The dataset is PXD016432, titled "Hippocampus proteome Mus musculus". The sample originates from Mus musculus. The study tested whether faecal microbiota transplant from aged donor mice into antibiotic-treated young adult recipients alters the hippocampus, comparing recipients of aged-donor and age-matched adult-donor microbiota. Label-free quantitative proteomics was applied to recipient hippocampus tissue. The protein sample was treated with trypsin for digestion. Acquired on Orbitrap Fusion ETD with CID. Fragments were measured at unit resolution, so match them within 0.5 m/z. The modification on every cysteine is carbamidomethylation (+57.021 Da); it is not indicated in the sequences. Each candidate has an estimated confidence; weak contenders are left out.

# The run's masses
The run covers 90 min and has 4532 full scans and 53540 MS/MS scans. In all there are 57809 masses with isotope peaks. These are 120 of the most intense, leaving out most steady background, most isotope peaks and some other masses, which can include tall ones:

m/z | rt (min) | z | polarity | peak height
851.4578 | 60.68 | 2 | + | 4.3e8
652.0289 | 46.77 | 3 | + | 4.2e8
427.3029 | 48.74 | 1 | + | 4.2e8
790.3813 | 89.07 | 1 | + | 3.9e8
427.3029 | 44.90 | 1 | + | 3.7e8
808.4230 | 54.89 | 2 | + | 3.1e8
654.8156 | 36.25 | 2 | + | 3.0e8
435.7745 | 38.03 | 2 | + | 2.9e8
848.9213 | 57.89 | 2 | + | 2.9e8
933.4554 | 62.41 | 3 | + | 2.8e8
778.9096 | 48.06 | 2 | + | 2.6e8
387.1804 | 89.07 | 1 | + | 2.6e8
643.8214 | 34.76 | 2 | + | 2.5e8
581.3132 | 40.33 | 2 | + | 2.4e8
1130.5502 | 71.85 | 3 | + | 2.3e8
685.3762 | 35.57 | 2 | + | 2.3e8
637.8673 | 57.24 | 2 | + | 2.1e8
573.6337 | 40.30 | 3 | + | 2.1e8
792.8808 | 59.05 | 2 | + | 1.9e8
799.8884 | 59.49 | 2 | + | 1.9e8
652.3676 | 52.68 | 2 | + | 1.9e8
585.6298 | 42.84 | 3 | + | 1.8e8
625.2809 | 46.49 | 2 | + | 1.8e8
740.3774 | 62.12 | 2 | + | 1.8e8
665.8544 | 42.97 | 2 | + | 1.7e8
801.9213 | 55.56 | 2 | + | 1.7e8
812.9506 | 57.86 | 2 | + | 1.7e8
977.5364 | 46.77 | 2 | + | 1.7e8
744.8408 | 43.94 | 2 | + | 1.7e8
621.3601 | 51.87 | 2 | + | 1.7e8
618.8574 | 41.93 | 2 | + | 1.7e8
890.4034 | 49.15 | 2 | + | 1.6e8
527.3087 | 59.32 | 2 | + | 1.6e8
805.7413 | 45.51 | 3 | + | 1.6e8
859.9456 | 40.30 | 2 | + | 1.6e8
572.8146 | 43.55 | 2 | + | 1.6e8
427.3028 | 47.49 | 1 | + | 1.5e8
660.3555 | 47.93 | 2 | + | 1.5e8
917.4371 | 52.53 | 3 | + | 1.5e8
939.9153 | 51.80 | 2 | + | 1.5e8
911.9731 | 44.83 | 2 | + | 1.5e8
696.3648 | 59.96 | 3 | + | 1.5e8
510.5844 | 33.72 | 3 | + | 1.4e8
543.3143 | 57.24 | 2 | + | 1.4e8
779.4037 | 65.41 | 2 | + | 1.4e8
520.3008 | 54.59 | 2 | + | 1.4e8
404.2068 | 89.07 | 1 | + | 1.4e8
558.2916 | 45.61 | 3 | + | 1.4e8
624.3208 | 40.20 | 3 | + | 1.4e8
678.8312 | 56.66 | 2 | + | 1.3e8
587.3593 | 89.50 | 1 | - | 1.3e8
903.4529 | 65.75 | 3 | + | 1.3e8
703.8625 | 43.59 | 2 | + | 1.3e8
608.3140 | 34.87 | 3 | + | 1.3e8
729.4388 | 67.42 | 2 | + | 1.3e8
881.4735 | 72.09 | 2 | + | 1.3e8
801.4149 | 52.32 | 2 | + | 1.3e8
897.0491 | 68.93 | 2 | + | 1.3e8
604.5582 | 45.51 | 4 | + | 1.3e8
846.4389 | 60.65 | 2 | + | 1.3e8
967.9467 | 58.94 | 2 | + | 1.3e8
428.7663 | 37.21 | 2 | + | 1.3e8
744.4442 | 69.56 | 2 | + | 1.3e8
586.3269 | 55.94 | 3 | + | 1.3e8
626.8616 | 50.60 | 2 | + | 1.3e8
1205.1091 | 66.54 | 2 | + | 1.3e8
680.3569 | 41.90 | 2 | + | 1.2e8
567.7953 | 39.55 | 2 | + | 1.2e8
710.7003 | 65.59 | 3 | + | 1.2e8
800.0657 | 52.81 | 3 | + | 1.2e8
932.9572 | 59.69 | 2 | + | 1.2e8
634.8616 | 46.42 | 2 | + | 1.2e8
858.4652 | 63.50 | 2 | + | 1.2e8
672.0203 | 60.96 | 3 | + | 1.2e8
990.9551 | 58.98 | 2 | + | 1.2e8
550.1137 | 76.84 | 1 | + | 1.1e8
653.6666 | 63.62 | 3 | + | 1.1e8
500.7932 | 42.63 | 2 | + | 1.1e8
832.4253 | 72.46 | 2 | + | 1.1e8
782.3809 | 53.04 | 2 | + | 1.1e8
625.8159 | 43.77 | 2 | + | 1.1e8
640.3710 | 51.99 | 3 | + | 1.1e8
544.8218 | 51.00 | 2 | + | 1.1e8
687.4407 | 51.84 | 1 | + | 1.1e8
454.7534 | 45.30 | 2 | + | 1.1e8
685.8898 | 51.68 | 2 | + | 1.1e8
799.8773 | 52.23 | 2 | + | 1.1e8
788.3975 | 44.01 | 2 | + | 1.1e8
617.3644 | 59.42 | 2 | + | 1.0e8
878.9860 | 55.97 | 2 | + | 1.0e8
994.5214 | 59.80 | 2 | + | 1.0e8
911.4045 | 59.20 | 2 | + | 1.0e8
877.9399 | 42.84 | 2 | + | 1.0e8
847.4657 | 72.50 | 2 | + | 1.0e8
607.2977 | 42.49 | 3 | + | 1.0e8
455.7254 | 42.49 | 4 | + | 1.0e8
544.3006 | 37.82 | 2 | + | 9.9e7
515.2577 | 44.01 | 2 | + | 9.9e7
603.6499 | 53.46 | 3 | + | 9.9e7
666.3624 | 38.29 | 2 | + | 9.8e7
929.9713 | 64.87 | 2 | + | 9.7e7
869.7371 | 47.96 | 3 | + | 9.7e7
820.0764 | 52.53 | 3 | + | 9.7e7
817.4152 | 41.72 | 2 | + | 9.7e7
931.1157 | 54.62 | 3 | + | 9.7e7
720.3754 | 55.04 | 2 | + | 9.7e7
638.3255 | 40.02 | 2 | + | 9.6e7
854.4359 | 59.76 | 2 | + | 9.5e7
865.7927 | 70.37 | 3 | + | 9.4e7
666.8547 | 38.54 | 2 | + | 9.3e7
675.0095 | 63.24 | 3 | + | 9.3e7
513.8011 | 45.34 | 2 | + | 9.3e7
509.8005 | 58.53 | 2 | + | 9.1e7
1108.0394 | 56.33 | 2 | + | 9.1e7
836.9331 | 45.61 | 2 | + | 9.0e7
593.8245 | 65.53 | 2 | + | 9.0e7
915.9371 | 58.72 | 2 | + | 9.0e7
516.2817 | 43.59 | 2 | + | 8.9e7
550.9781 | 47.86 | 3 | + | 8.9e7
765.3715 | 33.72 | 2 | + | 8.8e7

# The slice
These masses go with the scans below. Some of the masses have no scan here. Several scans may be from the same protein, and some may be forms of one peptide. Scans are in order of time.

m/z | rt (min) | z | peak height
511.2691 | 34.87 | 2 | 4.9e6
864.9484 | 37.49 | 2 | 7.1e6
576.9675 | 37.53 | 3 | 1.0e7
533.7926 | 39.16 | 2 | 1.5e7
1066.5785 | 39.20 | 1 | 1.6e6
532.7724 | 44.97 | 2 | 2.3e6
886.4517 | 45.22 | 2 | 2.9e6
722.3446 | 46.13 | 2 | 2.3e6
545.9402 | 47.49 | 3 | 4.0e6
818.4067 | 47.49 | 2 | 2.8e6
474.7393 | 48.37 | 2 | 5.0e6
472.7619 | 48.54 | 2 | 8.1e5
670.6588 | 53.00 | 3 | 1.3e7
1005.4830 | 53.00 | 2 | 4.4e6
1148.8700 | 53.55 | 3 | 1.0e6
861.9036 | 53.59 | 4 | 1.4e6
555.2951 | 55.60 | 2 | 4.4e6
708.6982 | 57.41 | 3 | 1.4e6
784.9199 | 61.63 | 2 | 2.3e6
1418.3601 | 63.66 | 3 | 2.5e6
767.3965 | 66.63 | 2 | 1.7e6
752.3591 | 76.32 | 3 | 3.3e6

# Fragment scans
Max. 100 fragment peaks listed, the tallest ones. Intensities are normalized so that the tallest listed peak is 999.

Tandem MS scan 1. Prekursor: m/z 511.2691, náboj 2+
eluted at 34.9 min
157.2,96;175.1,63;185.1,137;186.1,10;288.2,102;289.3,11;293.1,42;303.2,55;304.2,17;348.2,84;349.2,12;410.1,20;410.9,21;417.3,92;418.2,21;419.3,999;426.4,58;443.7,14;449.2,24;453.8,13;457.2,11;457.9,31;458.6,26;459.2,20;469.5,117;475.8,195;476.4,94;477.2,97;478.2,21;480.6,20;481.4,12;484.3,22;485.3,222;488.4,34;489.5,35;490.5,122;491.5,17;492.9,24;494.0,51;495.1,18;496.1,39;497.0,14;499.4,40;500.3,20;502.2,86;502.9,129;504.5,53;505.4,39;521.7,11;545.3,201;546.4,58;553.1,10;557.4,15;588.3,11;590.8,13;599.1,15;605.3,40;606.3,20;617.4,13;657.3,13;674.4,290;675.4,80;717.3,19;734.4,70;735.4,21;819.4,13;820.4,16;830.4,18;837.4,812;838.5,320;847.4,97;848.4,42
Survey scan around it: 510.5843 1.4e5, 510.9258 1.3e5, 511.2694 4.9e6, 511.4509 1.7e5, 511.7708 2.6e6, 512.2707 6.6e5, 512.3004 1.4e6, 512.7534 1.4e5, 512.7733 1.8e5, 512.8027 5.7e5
Shortlist:
1. ALYEQEIR [secure, 99%]
Protein: Neurofilament light polypeptide (Nefl, P08551)
Marked peaks: 157.2 a2 or y1-H2O, 175.1 y1, 185.1 b2, 288.2 y2, 348.2 b3, 417.3 y3, 418.2 y3 isotope, 419.3 y6^2+, 449.2 a4, 459.2 b4-H2O, 475.8 y7^2+, 477.2 b4, 478.2 b4 isotope, 502.2 precursor-H2O^2+, 545.3 y4, 546.4 y4 isotope, 605.3 b5, 606.3 b5 isotope, 674.4 y5, 675.4 y5 isotope, 734.4 b6, 735.4 b6 isotope, 837.4 y6, 838.5 y6 isotope, 847.4 b7, 848.4 b7 isotope

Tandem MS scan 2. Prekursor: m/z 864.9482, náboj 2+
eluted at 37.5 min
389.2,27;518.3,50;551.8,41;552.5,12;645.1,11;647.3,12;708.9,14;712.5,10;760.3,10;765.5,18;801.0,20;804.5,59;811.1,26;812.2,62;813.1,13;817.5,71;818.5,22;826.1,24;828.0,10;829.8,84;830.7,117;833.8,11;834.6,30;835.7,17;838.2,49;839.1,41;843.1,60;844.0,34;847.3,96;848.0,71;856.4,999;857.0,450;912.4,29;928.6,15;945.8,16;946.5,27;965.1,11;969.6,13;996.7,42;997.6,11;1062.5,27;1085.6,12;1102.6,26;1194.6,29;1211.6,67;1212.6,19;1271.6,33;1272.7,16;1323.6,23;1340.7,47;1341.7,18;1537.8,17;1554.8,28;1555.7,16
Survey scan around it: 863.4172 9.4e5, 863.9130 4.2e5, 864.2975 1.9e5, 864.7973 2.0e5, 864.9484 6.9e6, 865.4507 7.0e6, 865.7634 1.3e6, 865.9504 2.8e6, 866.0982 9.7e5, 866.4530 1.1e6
Shortlist:
1. QALQGEREGLEETLR [secure, 99%]
Protein: Neurofilament light polypeptide (Nefl, P08551)
Marked peaks: 389.2 y3, 518.3 y4, 551.8 y9^2+, 647.3 y5, 817.5 y7, 818.5 y7 isotope, 856.4 precursor-H2O^2+, 912.4 b8, 946.5 y8, 1102.6 y9, 1194.6 b11-NH3, 1211.6 b11, 1212.6 b11 isotope, 1271.6 y11-NH3, 1272.7 y11-NH3 isotope, 1323.6 b12-NH3, 1340.7 b12, 1341.7 b12 isotope, 1554.8 b14, 1555.7 b14 isotope

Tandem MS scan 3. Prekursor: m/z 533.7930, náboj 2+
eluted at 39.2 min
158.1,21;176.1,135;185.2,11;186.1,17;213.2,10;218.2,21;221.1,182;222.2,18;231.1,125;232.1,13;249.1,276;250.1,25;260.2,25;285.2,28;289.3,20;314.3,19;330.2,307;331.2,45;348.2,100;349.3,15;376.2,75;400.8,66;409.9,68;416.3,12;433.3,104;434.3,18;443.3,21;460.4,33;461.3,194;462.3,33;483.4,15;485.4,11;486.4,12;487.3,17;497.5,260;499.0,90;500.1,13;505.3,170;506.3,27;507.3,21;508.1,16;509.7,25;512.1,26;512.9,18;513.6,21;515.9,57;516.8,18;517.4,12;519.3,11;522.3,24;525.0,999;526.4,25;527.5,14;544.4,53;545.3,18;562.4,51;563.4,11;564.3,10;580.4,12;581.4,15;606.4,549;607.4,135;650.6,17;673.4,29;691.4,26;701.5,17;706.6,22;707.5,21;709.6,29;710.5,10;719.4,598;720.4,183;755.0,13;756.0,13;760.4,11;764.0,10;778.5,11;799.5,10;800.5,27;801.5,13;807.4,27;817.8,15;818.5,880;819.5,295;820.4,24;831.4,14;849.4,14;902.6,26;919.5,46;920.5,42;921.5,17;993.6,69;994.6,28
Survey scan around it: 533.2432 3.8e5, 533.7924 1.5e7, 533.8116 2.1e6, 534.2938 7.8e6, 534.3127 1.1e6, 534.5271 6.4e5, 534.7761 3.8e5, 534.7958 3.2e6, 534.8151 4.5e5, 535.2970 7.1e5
Shortlist:
1. FTVLTESAAK [secure, 99%]
Protein: Neurofilament light polypeptide (Nefl, P08551)
Marked peaks: 218.2 y2, 221.1 a2, 231.1 b2-H2O, 249.1 b2, 289.3 y3, 330.2 b3-H2O, 348.2 b3, 376.2 y4, 409.9 y8^2+, 433.3 a4, 443.3 b4-H2O, 460.4 y9^2+, 461.3 b4, 462.3 b4 isotope, 505.3 y5, 506.3 y5 isotope, 525.0 precursor-H2O^2+, 544.4 b5-H2O, 545.3 b5-H2O isotope, 562.4 b5, 563.4 b5 isotope, 606.4 y6, 607.4 y6 isotope, 673.4 b6-H2O, 691.4 b6, 719.4 y7, 720.4 y7 isotope, 800.5 y8-H2O, 801.5 y8-H2O isotope, 818.5 y8, 819.5 y8 isotope, 919.5 y9, 920.5 b9, 921.5 b9 isotope

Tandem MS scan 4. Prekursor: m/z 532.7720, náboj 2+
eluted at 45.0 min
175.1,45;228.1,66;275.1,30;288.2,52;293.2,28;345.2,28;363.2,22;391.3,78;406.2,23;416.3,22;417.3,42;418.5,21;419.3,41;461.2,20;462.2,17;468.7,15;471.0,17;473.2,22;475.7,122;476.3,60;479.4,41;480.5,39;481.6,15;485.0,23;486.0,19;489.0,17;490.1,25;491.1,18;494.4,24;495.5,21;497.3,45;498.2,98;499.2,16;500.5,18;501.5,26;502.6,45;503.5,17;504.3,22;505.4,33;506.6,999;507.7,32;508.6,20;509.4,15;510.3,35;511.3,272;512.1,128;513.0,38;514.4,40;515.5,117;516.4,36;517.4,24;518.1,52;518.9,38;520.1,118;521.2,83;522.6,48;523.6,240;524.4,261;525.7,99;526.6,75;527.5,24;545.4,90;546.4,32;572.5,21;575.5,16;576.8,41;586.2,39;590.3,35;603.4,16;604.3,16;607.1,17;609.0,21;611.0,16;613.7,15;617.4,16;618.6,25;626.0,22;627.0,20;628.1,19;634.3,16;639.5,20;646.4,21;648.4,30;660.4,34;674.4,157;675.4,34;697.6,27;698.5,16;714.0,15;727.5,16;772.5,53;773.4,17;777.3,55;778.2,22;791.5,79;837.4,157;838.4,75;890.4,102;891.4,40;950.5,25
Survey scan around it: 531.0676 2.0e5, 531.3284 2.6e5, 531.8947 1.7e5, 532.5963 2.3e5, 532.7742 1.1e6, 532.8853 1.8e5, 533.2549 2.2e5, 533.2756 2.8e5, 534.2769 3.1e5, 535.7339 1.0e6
Relative to scan 1, this peptide measures about 43.01 Da heavier. Shared peaks include that scan's y1, y2, y3, y4, y5, y6 and y7^2+. Moved by the same mass: that scan's b2 to 228.1, b3 to 391.3, b4 to 520.1, b5 to 648.4, b6 to 777.3.
Shortlist:
1. (carb)-ALYEQEIR [probable, 85%]
Protein: Neurofilament light polypeptide (Nefl, P08551)
Marked peaks: 175.1 y1, 228.1 b2, 288.2 y2, 363.2 a3, 391.3 b3, 417.3 y3, 475.7 y7^2+, 520.1 b4, 523.6 precursor-H2O^2+, 545.4 y4, 546.4 y4 isotope, 648.4 b5, 674.4 y5, 675.4 y5 isotope, 777.3 b6, 778.2 b6 isotope, 837.4 y6, 838.4 y6 isotope, 890.4 b7, 891.4 b7 isotope, 950.5 y7

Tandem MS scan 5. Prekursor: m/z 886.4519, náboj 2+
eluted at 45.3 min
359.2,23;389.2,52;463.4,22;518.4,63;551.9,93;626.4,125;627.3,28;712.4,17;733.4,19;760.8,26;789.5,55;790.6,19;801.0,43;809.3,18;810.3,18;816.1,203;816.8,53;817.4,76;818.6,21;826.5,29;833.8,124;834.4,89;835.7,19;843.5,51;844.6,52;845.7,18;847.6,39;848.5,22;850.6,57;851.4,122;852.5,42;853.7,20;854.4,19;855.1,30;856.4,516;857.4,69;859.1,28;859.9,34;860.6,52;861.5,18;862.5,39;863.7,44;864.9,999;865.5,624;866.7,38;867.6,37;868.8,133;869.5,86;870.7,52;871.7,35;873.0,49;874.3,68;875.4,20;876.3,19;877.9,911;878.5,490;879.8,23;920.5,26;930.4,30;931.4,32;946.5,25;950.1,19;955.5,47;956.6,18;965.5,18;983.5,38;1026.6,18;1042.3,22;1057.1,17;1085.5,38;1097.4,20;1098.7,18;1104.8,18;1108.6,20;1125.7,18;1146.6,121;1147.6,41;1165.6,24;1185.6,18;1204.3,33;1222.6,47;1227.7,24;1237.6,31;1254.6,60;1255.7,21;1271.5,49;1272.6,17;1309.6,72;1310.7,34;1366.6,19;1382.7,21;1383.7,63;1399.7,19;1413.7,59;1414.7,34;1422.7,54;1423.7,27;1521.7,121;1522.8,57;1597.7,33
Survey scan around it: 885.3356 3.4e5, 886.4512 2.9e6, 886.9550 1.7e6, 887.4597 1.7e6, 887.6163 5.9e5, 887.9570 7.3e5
Relative to scan 2, the neutral mass is about 43.01 Da heavier. The peaks in common include scan 2's y3, y4, y7, y8 and y9^2+. Shifted by that mass: that scan's b8 to 955.5, b11 to 1254.6, b12 to 1383.7, b14 to 1597.7.
Shortlist:
1. (carb)-QALQGEREGLEETLR [favoured, 75%]
Protein: Neurofilament light polypeptide (Nefl, P08551), if the peptide is right
Marked peaks: 389.2 y3, 518.4 y4, 551.9 y9^2+, 801.0 y14^2+, 817.4 y7, 826.5 b7, 877.9 precursor-H2O^2+, 946.5 y8, 955.5 b8, 956.6 b8 isotope, 1085.5 y9-NH3, 1237.6 b11-NH3, 1254.6 b11, 1255.7 b11 isotope, 1271.5 y11-NH3, 1272.6 y11-NH3 isotope, 1383.7 b12, 1597.7 b14

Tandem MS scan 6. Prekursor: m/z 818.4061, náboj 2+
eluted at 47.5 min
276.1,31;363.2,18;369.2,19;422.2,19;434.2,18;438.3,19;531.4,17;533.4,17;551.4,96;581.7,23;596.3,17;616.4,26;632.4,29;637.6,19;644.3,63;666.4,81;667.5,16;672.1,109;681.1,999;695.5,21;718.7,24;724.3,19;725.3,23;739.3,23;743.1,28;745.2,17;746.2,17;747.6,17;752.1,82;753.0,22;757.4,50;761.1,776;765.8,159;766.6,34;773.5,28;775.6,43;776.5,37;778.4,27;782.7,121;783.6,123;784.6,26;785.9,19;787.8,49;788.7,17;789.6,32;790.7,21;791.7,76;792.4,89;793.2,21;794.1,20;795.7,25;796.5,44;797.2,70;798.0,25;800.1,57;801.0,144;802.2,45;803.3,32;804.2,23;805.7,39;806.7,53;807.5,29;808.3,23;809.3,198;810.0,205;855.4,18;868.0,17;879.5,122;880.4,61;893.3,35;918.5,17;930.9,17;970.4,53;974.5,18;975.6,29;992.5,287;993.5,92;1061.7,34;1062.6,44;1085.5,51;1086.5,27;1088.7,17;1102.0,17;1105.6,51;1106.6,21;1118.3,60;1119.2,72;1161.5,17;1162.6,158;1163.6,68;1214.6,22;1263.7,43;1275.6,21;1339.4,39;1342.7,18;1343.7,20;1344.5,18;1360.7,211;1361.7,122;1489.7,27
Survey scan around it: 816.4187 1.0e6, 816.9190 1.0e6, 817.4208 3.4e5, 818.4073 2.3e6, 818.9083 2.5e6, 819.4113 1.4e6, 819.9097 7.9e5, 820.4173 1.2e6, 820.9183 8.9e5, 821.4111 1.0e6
Shortlist:
1. DCPTGILNVDEFKK [secure, 99%]
Protein: Neuron-specific calcium-binding protein hippocalcin (Hpca, P84075)
Marked peaks: 276.1 b2, 551.4 y4, 616.4 a6, 632.4 y11^2+, 644.3 b6, 666.4 y5, 667.5 y5 isotope, 672.1 y12-H2O^2+, 681.1 y12^2+, 752.1 y13-H2O^2+, 757.4 b7, 761.1 y13^2+, 809.3 precursor-H2O^2+, 879.5 y7, 880.4 y7 isotope, 970.4 b9, 975.6 y8-NH3, 992.5 y8, 993.5 y8 isotope, 1085.5 b10, 1086.5 b10 isotope, 1105.6 y9, 1106.6 y9 isotope, 1162.6 y10, 1163.6 y10 isotope, 1214.6 b11, 1263.7 y11, 1360.7 y12, 1489.7 b13

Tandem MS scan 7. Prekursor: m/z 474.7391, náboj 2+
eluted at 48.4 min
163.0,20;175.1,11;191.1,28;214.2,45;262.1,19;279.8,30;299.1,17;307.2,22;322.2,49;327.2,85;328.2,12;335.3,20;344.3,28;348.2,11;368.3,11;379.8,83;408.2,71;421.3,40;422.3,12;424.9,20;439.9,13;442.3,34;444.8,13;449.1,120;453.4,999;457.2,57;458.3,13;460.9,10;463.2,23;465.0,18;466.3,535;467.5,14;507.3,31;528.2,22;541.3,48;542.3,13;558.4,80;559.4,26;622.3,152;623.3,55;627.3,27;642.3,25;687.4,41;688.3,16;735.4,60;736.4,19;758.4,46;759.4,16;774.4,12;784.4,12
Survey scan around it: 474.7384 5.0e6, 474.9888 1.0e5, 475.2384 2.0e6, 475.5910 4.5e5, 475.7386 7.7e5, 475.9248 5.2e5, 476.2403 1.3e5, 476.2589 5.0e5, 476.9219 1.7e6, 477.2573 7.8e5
Shortlist:
1. (carb)-FAEHVFR [probable, 85%]
Protein: Neuron-specific calcium-binding protein hippocalcin (Hpca, P84075) (or a close relative)
Marked peaks: 191.1 b1, 279.8 y4^2+, 322.2 y2, 344.3 y5^2+, 379.8 y6^2+, 421.3 y3, 422.3 y3 isotope, 528.2 b4, 541.3 y4-NH3, 542.3 y4-NH3 isotope, 558.4 y4, 559.4 y4 isotope, 627.3 b5, 687.4 y5, 688.3 y5 isotope, 758.4 y6, 759.4 y6 isotope

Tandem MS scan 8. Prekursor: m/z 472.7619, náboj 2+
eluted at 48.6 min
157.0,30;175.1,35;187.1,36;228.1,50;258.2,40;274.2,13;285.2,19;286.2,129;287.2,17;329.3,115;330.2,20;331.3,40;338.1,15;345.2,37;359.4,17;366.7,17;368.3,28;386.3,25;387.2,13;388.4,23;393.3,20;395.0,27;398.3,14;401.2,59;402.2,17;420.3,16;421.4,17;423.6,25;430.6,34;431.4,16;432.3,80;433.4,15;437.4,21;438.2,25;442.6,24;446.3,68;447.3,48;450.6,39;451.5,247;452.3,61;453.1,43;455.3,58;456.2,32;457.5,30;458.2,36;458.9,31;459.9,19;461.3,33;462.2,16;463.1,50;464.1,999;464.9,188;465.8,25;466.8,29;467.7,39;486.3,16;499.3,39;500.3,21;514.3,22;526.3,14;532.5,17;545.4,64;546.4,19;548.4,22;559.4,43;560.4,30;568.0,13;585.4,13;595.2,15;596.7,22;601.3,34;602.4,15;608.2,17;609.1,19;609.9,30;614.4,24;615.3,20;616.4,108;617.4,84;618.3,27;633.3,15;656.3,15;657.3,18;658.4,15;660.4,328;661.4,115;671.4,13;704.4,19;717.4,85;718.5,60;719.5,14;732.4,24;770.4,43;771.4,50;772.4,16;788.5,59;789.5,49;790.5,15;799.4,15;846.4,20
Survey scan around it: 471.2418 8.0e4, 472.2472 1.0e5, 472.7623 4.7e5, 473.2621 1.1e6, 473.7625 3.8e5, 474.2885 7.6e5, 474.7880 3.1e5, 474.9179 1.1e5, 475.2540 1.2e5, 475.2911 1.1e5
Shortlist:
1. (carb)-LATGLDGVR [probable, 90%]
Protein: Opioid binding protein/cell adhesion molecule-like (Opcml, G5E8G3)
Marked peaks: 175.1 y1, 228.1 b2, 329.3 b3, 331.3 y3, 368.3 b4-H2O, 386.3 b4, 446.3 y4, 464.1 precursor-H2O^2+, 499.3 b5, 559.4 y5, 614.4 b6, 616.4 y6, 717.4 y7, 788.5 y8

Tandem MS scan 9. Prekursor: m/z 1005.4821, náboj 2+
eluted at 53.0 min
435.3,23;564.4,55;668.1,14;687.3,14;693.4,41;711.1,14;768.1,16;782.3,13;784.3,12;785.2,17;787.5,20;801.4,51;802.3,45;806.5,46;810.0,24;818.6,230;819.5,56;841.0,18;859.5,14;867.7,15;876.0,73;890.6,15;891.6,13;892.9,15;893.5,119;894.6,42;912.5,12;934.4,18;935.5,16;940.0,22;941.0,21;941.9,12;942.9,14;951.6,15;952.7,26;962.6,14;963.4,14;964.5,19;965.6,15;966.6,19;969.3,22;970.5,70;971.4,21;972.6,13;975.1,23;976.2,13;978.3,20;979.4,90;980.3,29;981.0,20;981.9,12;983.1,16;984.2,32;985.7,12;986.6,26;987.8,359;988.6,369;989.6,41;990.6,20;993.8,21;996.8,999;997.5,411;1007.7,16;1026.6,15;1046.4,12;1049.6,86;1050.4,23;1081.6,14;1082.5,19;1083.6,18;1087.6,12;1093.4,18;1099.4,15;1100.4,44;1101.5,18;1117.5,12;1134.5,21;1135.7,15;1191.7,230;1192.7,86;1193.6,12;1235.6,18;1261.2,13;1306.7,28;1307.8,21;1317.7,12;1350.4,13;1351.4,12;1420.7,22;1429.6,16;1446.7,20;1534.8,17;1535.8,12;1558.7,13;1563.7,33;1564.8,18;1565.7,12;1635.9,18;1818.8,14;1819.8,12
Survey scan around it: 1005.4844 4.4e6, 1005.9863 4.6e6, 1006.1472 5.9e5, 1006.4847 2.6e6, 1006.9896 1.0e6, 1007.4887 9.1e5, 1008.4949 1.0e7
Shortlist:
1. QMDTNNDGKLSLEEFIR [secure, 99%]
Protein: Neuron-specific calcium-binding protein hippocalcin (Hpca, P84075)
Marked peaks: 435.3 y3, 564.4 y4, 693.4 y5, 801.4 b7-H2O, 806.5 y6, 818.6 y14^2+, 876.0 y15^2+, 893.5 y7, 894.6 y7 isotope, 986.6 b9-H2O, 988.6 y8-H2O, 996.8 precursor-H2O^2+, 1100.4 b10-NH3, 1101.5 b10-NH3 isotope, 1191.7 y10, 1192.7 y10 isotope, 1306.7 y11, 1307.8 y11 isotope, 1420.7 y12, 1446.7 b13

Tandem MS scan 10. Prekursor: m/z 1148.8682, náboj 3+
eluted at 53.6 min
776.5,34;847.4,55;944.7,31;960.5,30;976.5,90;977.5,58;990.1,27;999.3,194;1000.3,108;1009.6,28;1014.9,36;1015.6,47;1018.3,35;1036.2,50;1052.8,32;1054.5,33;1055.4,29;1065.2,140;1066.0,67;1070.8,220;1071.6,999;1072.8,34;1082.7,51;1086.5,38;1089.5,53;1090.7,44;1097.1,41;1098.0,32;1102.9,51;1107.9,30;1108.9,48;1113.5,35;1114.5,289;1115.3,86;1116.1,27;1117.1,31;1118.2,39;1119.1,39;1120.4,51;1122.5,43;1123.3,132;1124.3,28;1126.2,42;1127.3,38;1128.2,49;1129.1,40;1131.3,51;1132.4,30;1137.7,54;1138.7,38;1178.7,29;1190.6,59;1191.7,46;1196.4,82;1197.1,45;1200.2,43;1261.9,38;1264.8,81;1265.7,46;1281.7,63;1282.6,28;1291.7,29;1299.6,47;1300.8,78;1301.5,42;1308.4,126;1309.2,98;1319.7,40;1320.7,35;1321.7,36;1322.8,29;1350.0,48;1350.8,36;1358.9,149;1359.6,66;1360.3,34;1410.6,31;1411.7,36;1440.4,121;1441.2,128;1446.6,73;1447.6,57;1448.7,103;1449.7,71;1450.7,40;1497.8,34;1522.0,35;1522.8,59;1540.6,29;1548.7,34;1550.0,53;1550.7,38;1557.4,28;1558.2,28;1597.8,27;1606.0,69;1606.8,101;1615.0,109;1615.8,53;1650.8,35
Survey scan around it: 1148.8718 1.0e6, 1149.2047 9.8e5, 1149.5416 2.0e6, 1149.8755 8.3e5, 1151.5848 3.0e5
Shortlist:
1. SFPAYYTSHVQEEQTEVEETIEATKAEEAK [secure, 99%]
Protein: Neurofilament light polypeptide (Nefl, P08551)
Marked peaks: 776.5 y7, 847.4 y8, 976.5 y9, 977.5 y9 isotope, 999.3 b17^2+, 1089.5 y10, 1090.7 y10 isotope, 1190.6 y11, 1191.7 y11 isotope, 1196.4 y21^2+, 1264.8 y22^2+, 1281.7 b11, 1282.6 b11 isotope, 1308.4 y23^2+, 1319.7 y12, 1320.7 y12 isotope, 1358.9 y24^2+, 1410.6 b12, 1440.4 y25^2+, 1448.7 y13

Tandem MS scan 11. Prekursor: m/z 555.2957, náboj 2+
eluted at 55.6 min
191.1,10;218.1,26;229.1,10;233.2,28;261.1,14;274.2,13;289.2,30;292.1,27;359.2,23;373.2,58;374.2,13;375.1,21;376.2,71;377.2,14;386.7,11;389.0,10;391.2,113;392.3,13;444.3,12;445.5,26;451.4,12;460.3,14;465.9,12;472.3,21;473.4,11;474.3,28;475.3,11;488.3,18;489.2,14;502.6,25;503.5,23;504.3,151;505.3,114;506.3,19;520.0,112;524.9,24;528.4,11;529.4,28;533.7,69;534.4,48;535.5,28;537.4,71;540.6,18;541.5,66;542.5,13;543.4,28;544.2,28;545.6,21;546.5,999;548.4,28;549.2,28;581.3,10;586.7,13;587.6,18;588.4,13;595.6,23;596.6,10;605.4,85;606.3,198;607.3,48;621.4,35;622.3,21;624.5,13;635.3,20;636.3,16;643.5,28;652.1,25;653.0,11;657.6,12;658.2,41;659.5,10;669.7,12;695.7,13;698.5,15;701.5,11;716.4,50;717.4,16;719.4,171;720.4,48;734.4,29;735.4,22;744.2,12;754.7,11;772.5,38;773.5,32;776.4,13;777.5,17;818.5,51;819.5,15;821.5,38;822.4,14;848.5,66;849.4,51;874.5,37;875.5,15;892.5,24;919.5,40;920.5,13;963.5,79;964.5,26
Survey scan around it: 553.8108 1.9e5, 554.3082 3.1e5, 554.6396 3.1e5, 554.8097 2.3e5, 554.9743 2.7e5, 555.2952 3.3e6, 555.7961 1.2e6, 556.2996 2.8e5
Against scan 3, the neutral mass is about 43.01 Da heavier. Shared peaks include scan 3's y2, y3, y4, y5, y6, y7, y8 and y9. Moved by the same mass: scan 3's b2 to 292.1, b3 to 391.2, b4 to 504.3, b5 to 605.4, b6 to 734.4.
Shortlist:
1. (carb)-FTVLTESAAK [probable, 85%]
Protein: Neurofilament light polypeptide (Nefl, P08551)
Marked peaks: 218.1 y2, 289.2 y3, 292.1 b2, 359.2 y4-NH3, 373.2 b3-H2O, 374.2 b3-H2O isotope, 376.2 y4, 377.2 y4 isotope, 391.2 b3, 392.3 b3 isotope, 504.3 b4, 505.3 y5, 506.3 y5 isotope, 546.5 precursor-H2O^2+, 605.4 b5, 606.3 y6, 607.3 y6 isotope, 716.4 b6-H2O, 717.4 b6-H2O isotope, 719.4 y7, 720.4 y7 isotope, 734.4 b6, 818.5 y8, 819.5 y8 isotope, 821.5 b7, 822.4 b7 isotope, 874.5 b8-H2O, 875.5 b8-H2O isotope, 892.5 b8, 919.5 y9, 920.5 y9 isotope, 963.5 b9, 964.5 b9 isotope

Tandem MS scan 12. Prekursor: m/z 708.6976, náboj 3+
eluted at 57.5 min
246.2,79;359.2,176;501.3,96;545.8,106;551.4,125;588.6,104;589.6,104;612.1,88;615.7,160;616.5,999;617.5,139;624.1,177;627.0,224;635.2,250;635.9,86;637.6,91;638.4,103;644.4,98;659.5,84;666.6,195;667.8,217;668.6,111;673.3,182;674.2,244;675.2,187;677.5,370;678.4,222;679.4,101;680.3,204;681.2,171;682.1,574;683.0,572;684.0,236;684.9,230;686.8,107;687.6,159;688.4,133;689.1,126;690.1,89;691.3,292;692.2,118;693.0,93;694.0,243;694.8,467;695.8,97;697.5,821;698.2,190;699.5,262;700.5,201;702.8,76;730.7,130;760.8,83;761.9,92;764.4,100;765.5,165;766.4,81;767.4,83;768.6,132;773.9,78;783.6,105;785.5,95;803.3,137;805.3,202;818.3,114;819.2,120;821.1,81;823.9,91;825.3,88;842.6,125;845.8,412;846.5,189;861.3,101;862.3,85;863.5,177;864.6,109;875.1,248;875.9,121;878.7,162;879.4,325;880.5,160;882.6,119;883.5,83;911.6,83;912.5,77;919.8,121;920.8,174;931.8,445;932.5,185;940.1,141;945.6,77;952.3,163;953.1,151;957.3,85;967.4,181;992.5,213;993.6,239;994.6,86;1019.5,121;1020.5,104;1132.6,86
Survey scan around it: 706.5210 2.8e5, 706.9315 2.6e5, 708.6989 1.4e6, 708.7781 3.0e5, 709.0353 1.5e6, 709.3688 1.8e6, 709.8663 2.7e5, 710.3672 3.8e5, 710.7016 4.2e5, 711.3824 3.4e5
Shortlist:
1. (carb)-GFLKDCPTGILNVDEFKK [outside chance, 35%]
Protein: Neuron-specific calcium-binding protein hippocalcin (Hpca, P84075), if the peptide is right
Marked peaks: 551.4 y4, 680.3 b12^2+, 702.8 precursor-H2O^3+, 764.4 b6, 765.5 y6, 766.4 y6 isotope, 879.4 y7, 880.5 y7 isotope, 882.6 y15^2+, 945.6 b8-NH3, 992.5 y8, 1019.5 b9, 1132.6 b10

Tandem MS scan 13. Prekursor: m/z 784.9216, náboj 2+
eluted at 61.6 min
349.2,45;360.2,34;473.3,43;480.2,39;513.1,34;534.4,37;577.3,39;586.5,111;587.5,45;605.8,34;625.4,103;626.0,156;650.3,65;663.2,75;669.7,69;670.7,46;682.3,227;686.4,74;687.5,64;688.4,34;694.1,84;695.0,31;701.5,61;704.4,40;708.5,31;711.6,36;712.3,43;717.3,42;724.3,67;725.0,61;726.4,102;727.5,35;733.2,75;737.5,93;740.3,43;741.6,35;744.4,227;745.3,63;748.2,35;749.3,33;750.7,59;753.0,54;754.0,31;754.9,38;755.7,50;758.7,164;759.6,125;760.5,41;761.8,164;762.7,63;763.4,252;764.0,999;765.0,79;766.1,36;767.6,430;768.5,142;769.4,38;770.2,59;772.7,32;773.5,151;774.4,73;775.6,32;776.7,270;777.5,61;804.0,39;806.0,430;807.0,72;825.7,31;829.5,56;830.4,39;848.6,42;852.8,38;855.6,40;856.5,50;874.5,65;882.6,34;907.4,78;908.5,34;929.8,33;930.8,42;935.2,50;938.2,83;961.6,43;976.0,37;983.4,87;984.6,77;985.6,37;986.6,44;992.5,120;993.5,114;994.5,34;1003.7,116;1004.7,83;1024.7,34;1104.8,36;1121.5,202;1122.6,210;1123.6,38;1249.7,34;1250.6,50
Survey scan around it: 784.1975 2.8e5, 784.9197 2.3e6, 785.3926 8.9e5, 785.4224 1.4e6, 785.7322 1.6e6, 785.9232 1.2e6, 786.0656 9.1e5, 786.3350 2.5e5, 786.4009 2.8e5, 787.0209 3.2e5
Shortlist:
1. (carb)-YLKEYQDLLNVK [uncertain, 40%]
Protein: Neurofilament light polypeptide (Nefl, P08551), if the peptide is right
Marked peaks: 360.2 y3, 473.3 y4, 577.3 b4, 586.5 y5, 587.5 y5 isotope, 625.4 y10^2+, 682.3 y11^2+, 701.5 y6, 712.3 a5, 740.3 b5, 829.5 y7, 830.4 y7 isotope, 983.4 b7, 992.5 y8, 1121.5 y9, 1249.7 y10

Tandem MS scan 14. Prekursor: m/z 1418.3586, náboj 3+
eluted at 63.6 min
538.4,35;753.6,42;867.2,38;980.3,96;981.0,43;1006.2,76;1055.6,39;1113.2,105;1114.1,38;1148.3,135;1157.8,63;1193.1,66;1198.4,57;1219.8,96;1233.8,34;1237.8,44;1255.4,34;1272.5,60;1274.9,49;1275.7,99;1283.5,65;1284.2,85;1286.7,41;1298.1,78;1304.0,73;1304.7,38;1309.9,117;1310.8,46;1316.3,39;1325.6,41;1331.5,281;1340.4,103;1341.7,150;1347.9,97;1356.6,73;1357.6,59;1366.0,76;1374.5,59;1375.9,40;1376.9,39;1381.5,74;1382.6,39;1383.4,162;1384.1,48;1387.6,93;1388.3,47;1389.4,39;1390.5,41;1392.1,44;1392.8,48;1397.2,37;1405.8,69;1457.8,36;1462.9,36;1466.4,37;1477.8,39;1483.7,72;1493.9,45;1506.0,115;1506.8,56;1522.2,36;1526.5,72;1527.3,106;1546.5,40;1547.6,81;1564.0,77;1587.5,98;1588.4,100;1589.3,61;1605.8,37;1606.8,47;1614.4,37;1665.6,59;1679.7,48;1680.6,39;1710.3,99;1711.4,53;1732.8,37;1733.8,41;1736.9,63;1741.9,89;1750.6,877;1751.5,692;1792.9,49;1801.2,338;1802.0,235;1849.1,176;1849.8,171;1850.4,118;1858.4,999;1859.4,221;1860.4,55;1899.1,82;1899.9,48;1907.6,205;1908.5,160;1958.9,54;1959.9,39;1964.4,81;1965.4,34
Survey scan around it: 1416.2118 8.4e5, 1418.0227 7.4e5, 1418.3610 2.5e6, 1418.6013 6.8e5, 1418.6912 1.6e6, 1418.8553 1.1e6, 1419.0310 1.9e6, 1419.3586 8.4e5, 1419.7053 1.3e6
Shortlist:
1. VIILVNTPTQYSIMIQNVDVYDEGPYTCSVQTDN(deam)HPK [outside chance, 35%]
2. VIILVNTPTQYSIMIQNVDVYDEGPYTCSVQ(deam)TDNHPK [outside chance, 20%]
3. VIILVNTPTQYSIMIQN(deam)VDVYDEGPYTCSVQTDNHPK [outside chance, 15%]
4. VIILVNTPTQYSIMIQ(deam)NVDVYDEGPYTCSVQTDNHPK [outside chance, 10%]
Positional isomers that this scan does not fully resolve.
Protein: Opioid binding protein/cell adhesion molecule-like (Opcml, G5E8G3)
Marked peaks for the first candidate: 538.4 b5, 753.6 b7, 1284.2 y22^2+, 1340.4 y23^2+, 1347.9 y35^3+, 1462.9 y25^2+, 1483.7 b26^2+, 1506.0 y26^2+, 1547.6 y13, 1614.4 b28^2+, 1741.9 y30-H2O^2+, 1750.6 y30^2+, 1801.2 y31^2+, 1858.4 y32^2+, 1899.1 y33-H2O^2+, 1907.6 y33^2+, 1964.4 y34^2+

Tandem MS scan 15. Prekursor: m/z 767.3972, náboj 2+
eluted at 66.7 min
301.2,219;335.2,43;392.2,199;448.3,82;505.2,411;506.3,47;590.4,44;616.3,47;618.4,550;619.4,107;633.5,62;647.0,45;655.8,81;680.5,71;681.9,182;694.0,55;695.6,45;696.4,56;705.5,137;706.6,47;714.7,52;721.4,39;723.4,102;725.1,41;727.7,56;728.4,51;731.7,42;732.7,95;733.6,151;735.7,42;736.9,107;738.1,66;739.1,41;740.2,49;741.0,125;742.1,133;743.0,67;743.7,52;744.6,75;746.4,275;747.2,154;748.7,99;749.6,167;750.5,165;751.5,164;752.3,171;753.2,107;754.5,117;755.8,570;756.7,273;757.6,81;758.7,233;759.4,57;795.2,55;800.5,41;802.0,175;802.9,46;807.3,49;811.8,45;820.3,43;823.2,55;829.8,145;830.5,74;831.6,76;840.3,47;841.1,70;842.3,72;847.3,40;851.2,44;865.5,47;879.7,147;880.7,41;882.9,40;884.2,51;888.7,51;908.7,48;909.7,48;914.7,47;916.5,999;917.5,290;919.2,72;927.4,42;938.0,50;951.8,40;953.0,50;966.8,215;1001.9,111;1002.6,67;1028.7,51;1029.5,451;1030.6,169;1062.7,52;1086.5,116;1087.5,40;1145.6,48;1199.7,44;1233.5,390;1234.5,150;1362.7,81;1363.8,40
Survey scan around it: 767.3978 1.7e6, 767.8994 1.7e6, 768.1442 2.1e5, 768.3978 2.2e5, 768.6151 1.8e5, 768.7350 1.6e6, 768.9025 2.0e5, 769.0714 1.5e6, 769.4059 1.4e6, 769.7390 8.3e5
Shortlist:
1. (carb)-QYGIIPWNAFPGK [probable, 90%]
Protein: Glycoprotein m6b (Gpm6b, A2AEG6)
Marked peaks: 301.2 y3, 335.2 b2, 392.2 b3, 448.3 y4, 505.2 b4, 506.3 b4 isotope, 590.4 a5, 616.3 y6-NH3, 618.4 b5, 619.4 b5 isotope, 681.9 y12^2+, 758.7 precursor-H2O^2+, 916.5 y8, 917.5 y8 isotope, 1029.5 y9, 1030.6 y9 isotope, 1086.5 b9, 1087.5 b9 isotope, 1199.7 y11, 1233.5 b10, 1234.5 b10 isotope, 1362.7 y12, 1363.8 y12 isotope

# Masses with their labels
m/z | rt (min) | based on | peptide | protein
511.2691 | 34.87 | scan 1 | ALYEQEIR | Nefl
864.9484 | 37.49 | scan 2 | QALQGEREGLEETLR | Nefl
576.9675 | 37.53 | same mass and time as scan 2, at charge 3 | QALQGEREGLEETLR | Nefl
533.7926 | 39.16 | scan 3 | FTVLTESAAK | Nefl
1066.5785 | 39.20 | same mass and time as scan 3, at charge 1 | FTVLTESAAK | Nefl
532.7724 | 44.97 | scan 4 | (carb)-ALYEQEIR | Nefl
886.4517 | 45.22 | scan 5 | (carb)-QALQGEREGLEETLR (uncertain) | Nefl, if the peptide is right
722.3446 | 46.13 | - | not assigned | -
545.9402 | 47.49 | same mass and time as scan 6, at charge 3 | DCPTGILNVDEFKK | Hpca
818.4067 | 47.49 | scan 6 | DCPTGILNVDEFKK | Hpca
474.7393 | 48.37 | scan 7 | (carb)-FAEHVFR | Hpca (or a close relative)
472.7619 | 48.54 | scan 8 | (carb)-LATGLDGVR | Opcml
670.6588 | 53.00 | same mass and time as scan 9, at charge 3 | QMDTNNDGKLSLEEFIR | Hpca
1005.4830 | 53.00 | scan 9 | QMDTNNDGKLSLEEFIR | Hpca
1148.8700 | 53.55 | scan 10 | SFPAYYTSHVQEEQTEVEETIEATKAEEAK | Nefl
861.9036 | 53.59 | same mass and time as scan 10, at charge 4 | SFPAYYTSHVQEEQTEVEETIEATKAEEAK | Nefl
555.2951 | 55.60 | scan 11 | (carb)-FTVLTESAAK | Nefl
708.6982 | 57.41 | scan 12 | (carb)-GFLKDCPTGILNVDEFKK (only a guess) | Hpca, if the peptide is right
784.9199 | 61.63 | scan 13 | (carb)-YLKEYQDLLNVK (only a guess) | Nefl, if the peptide is right
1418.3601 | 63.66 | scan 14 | VIILVNTPTQYSIMIQNVDVYDEGPYTCSVQTDN(deam)HPK (site uncertain) | Opcml
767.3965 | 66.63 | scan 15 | (carb)-QYGIIPWNAFPGK | Gpm6b
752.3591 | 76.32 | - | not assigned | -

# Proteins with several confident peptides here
- Scans 1, 2, 3, 4, 10 and 11: 4 peptides of Neurofilament light polypeptide (Nefl, P08551). These scans cover residues 137-144, 158-172, 285-294 and 439-468 of its 543 residues. Scans 5 and 13 may belong here too.
- Scans 6, 7 and 9: 3 peptides of Neuron-specific calcium-binding protein hippocalcin (Hpca, P84075). These scans cover residues 37-50, 64-70 and 155-171 of its 193 residues. 1 of the peptides could also come from a close relative. Scan 12 may belong here too.
- Scans 8 and 14: 2 peptides of Opioid binding protein/cell adhesion molecule-like (Opcml, G5E8G3). These scans cover residues 88-124 and 263-271 of its 345 residues.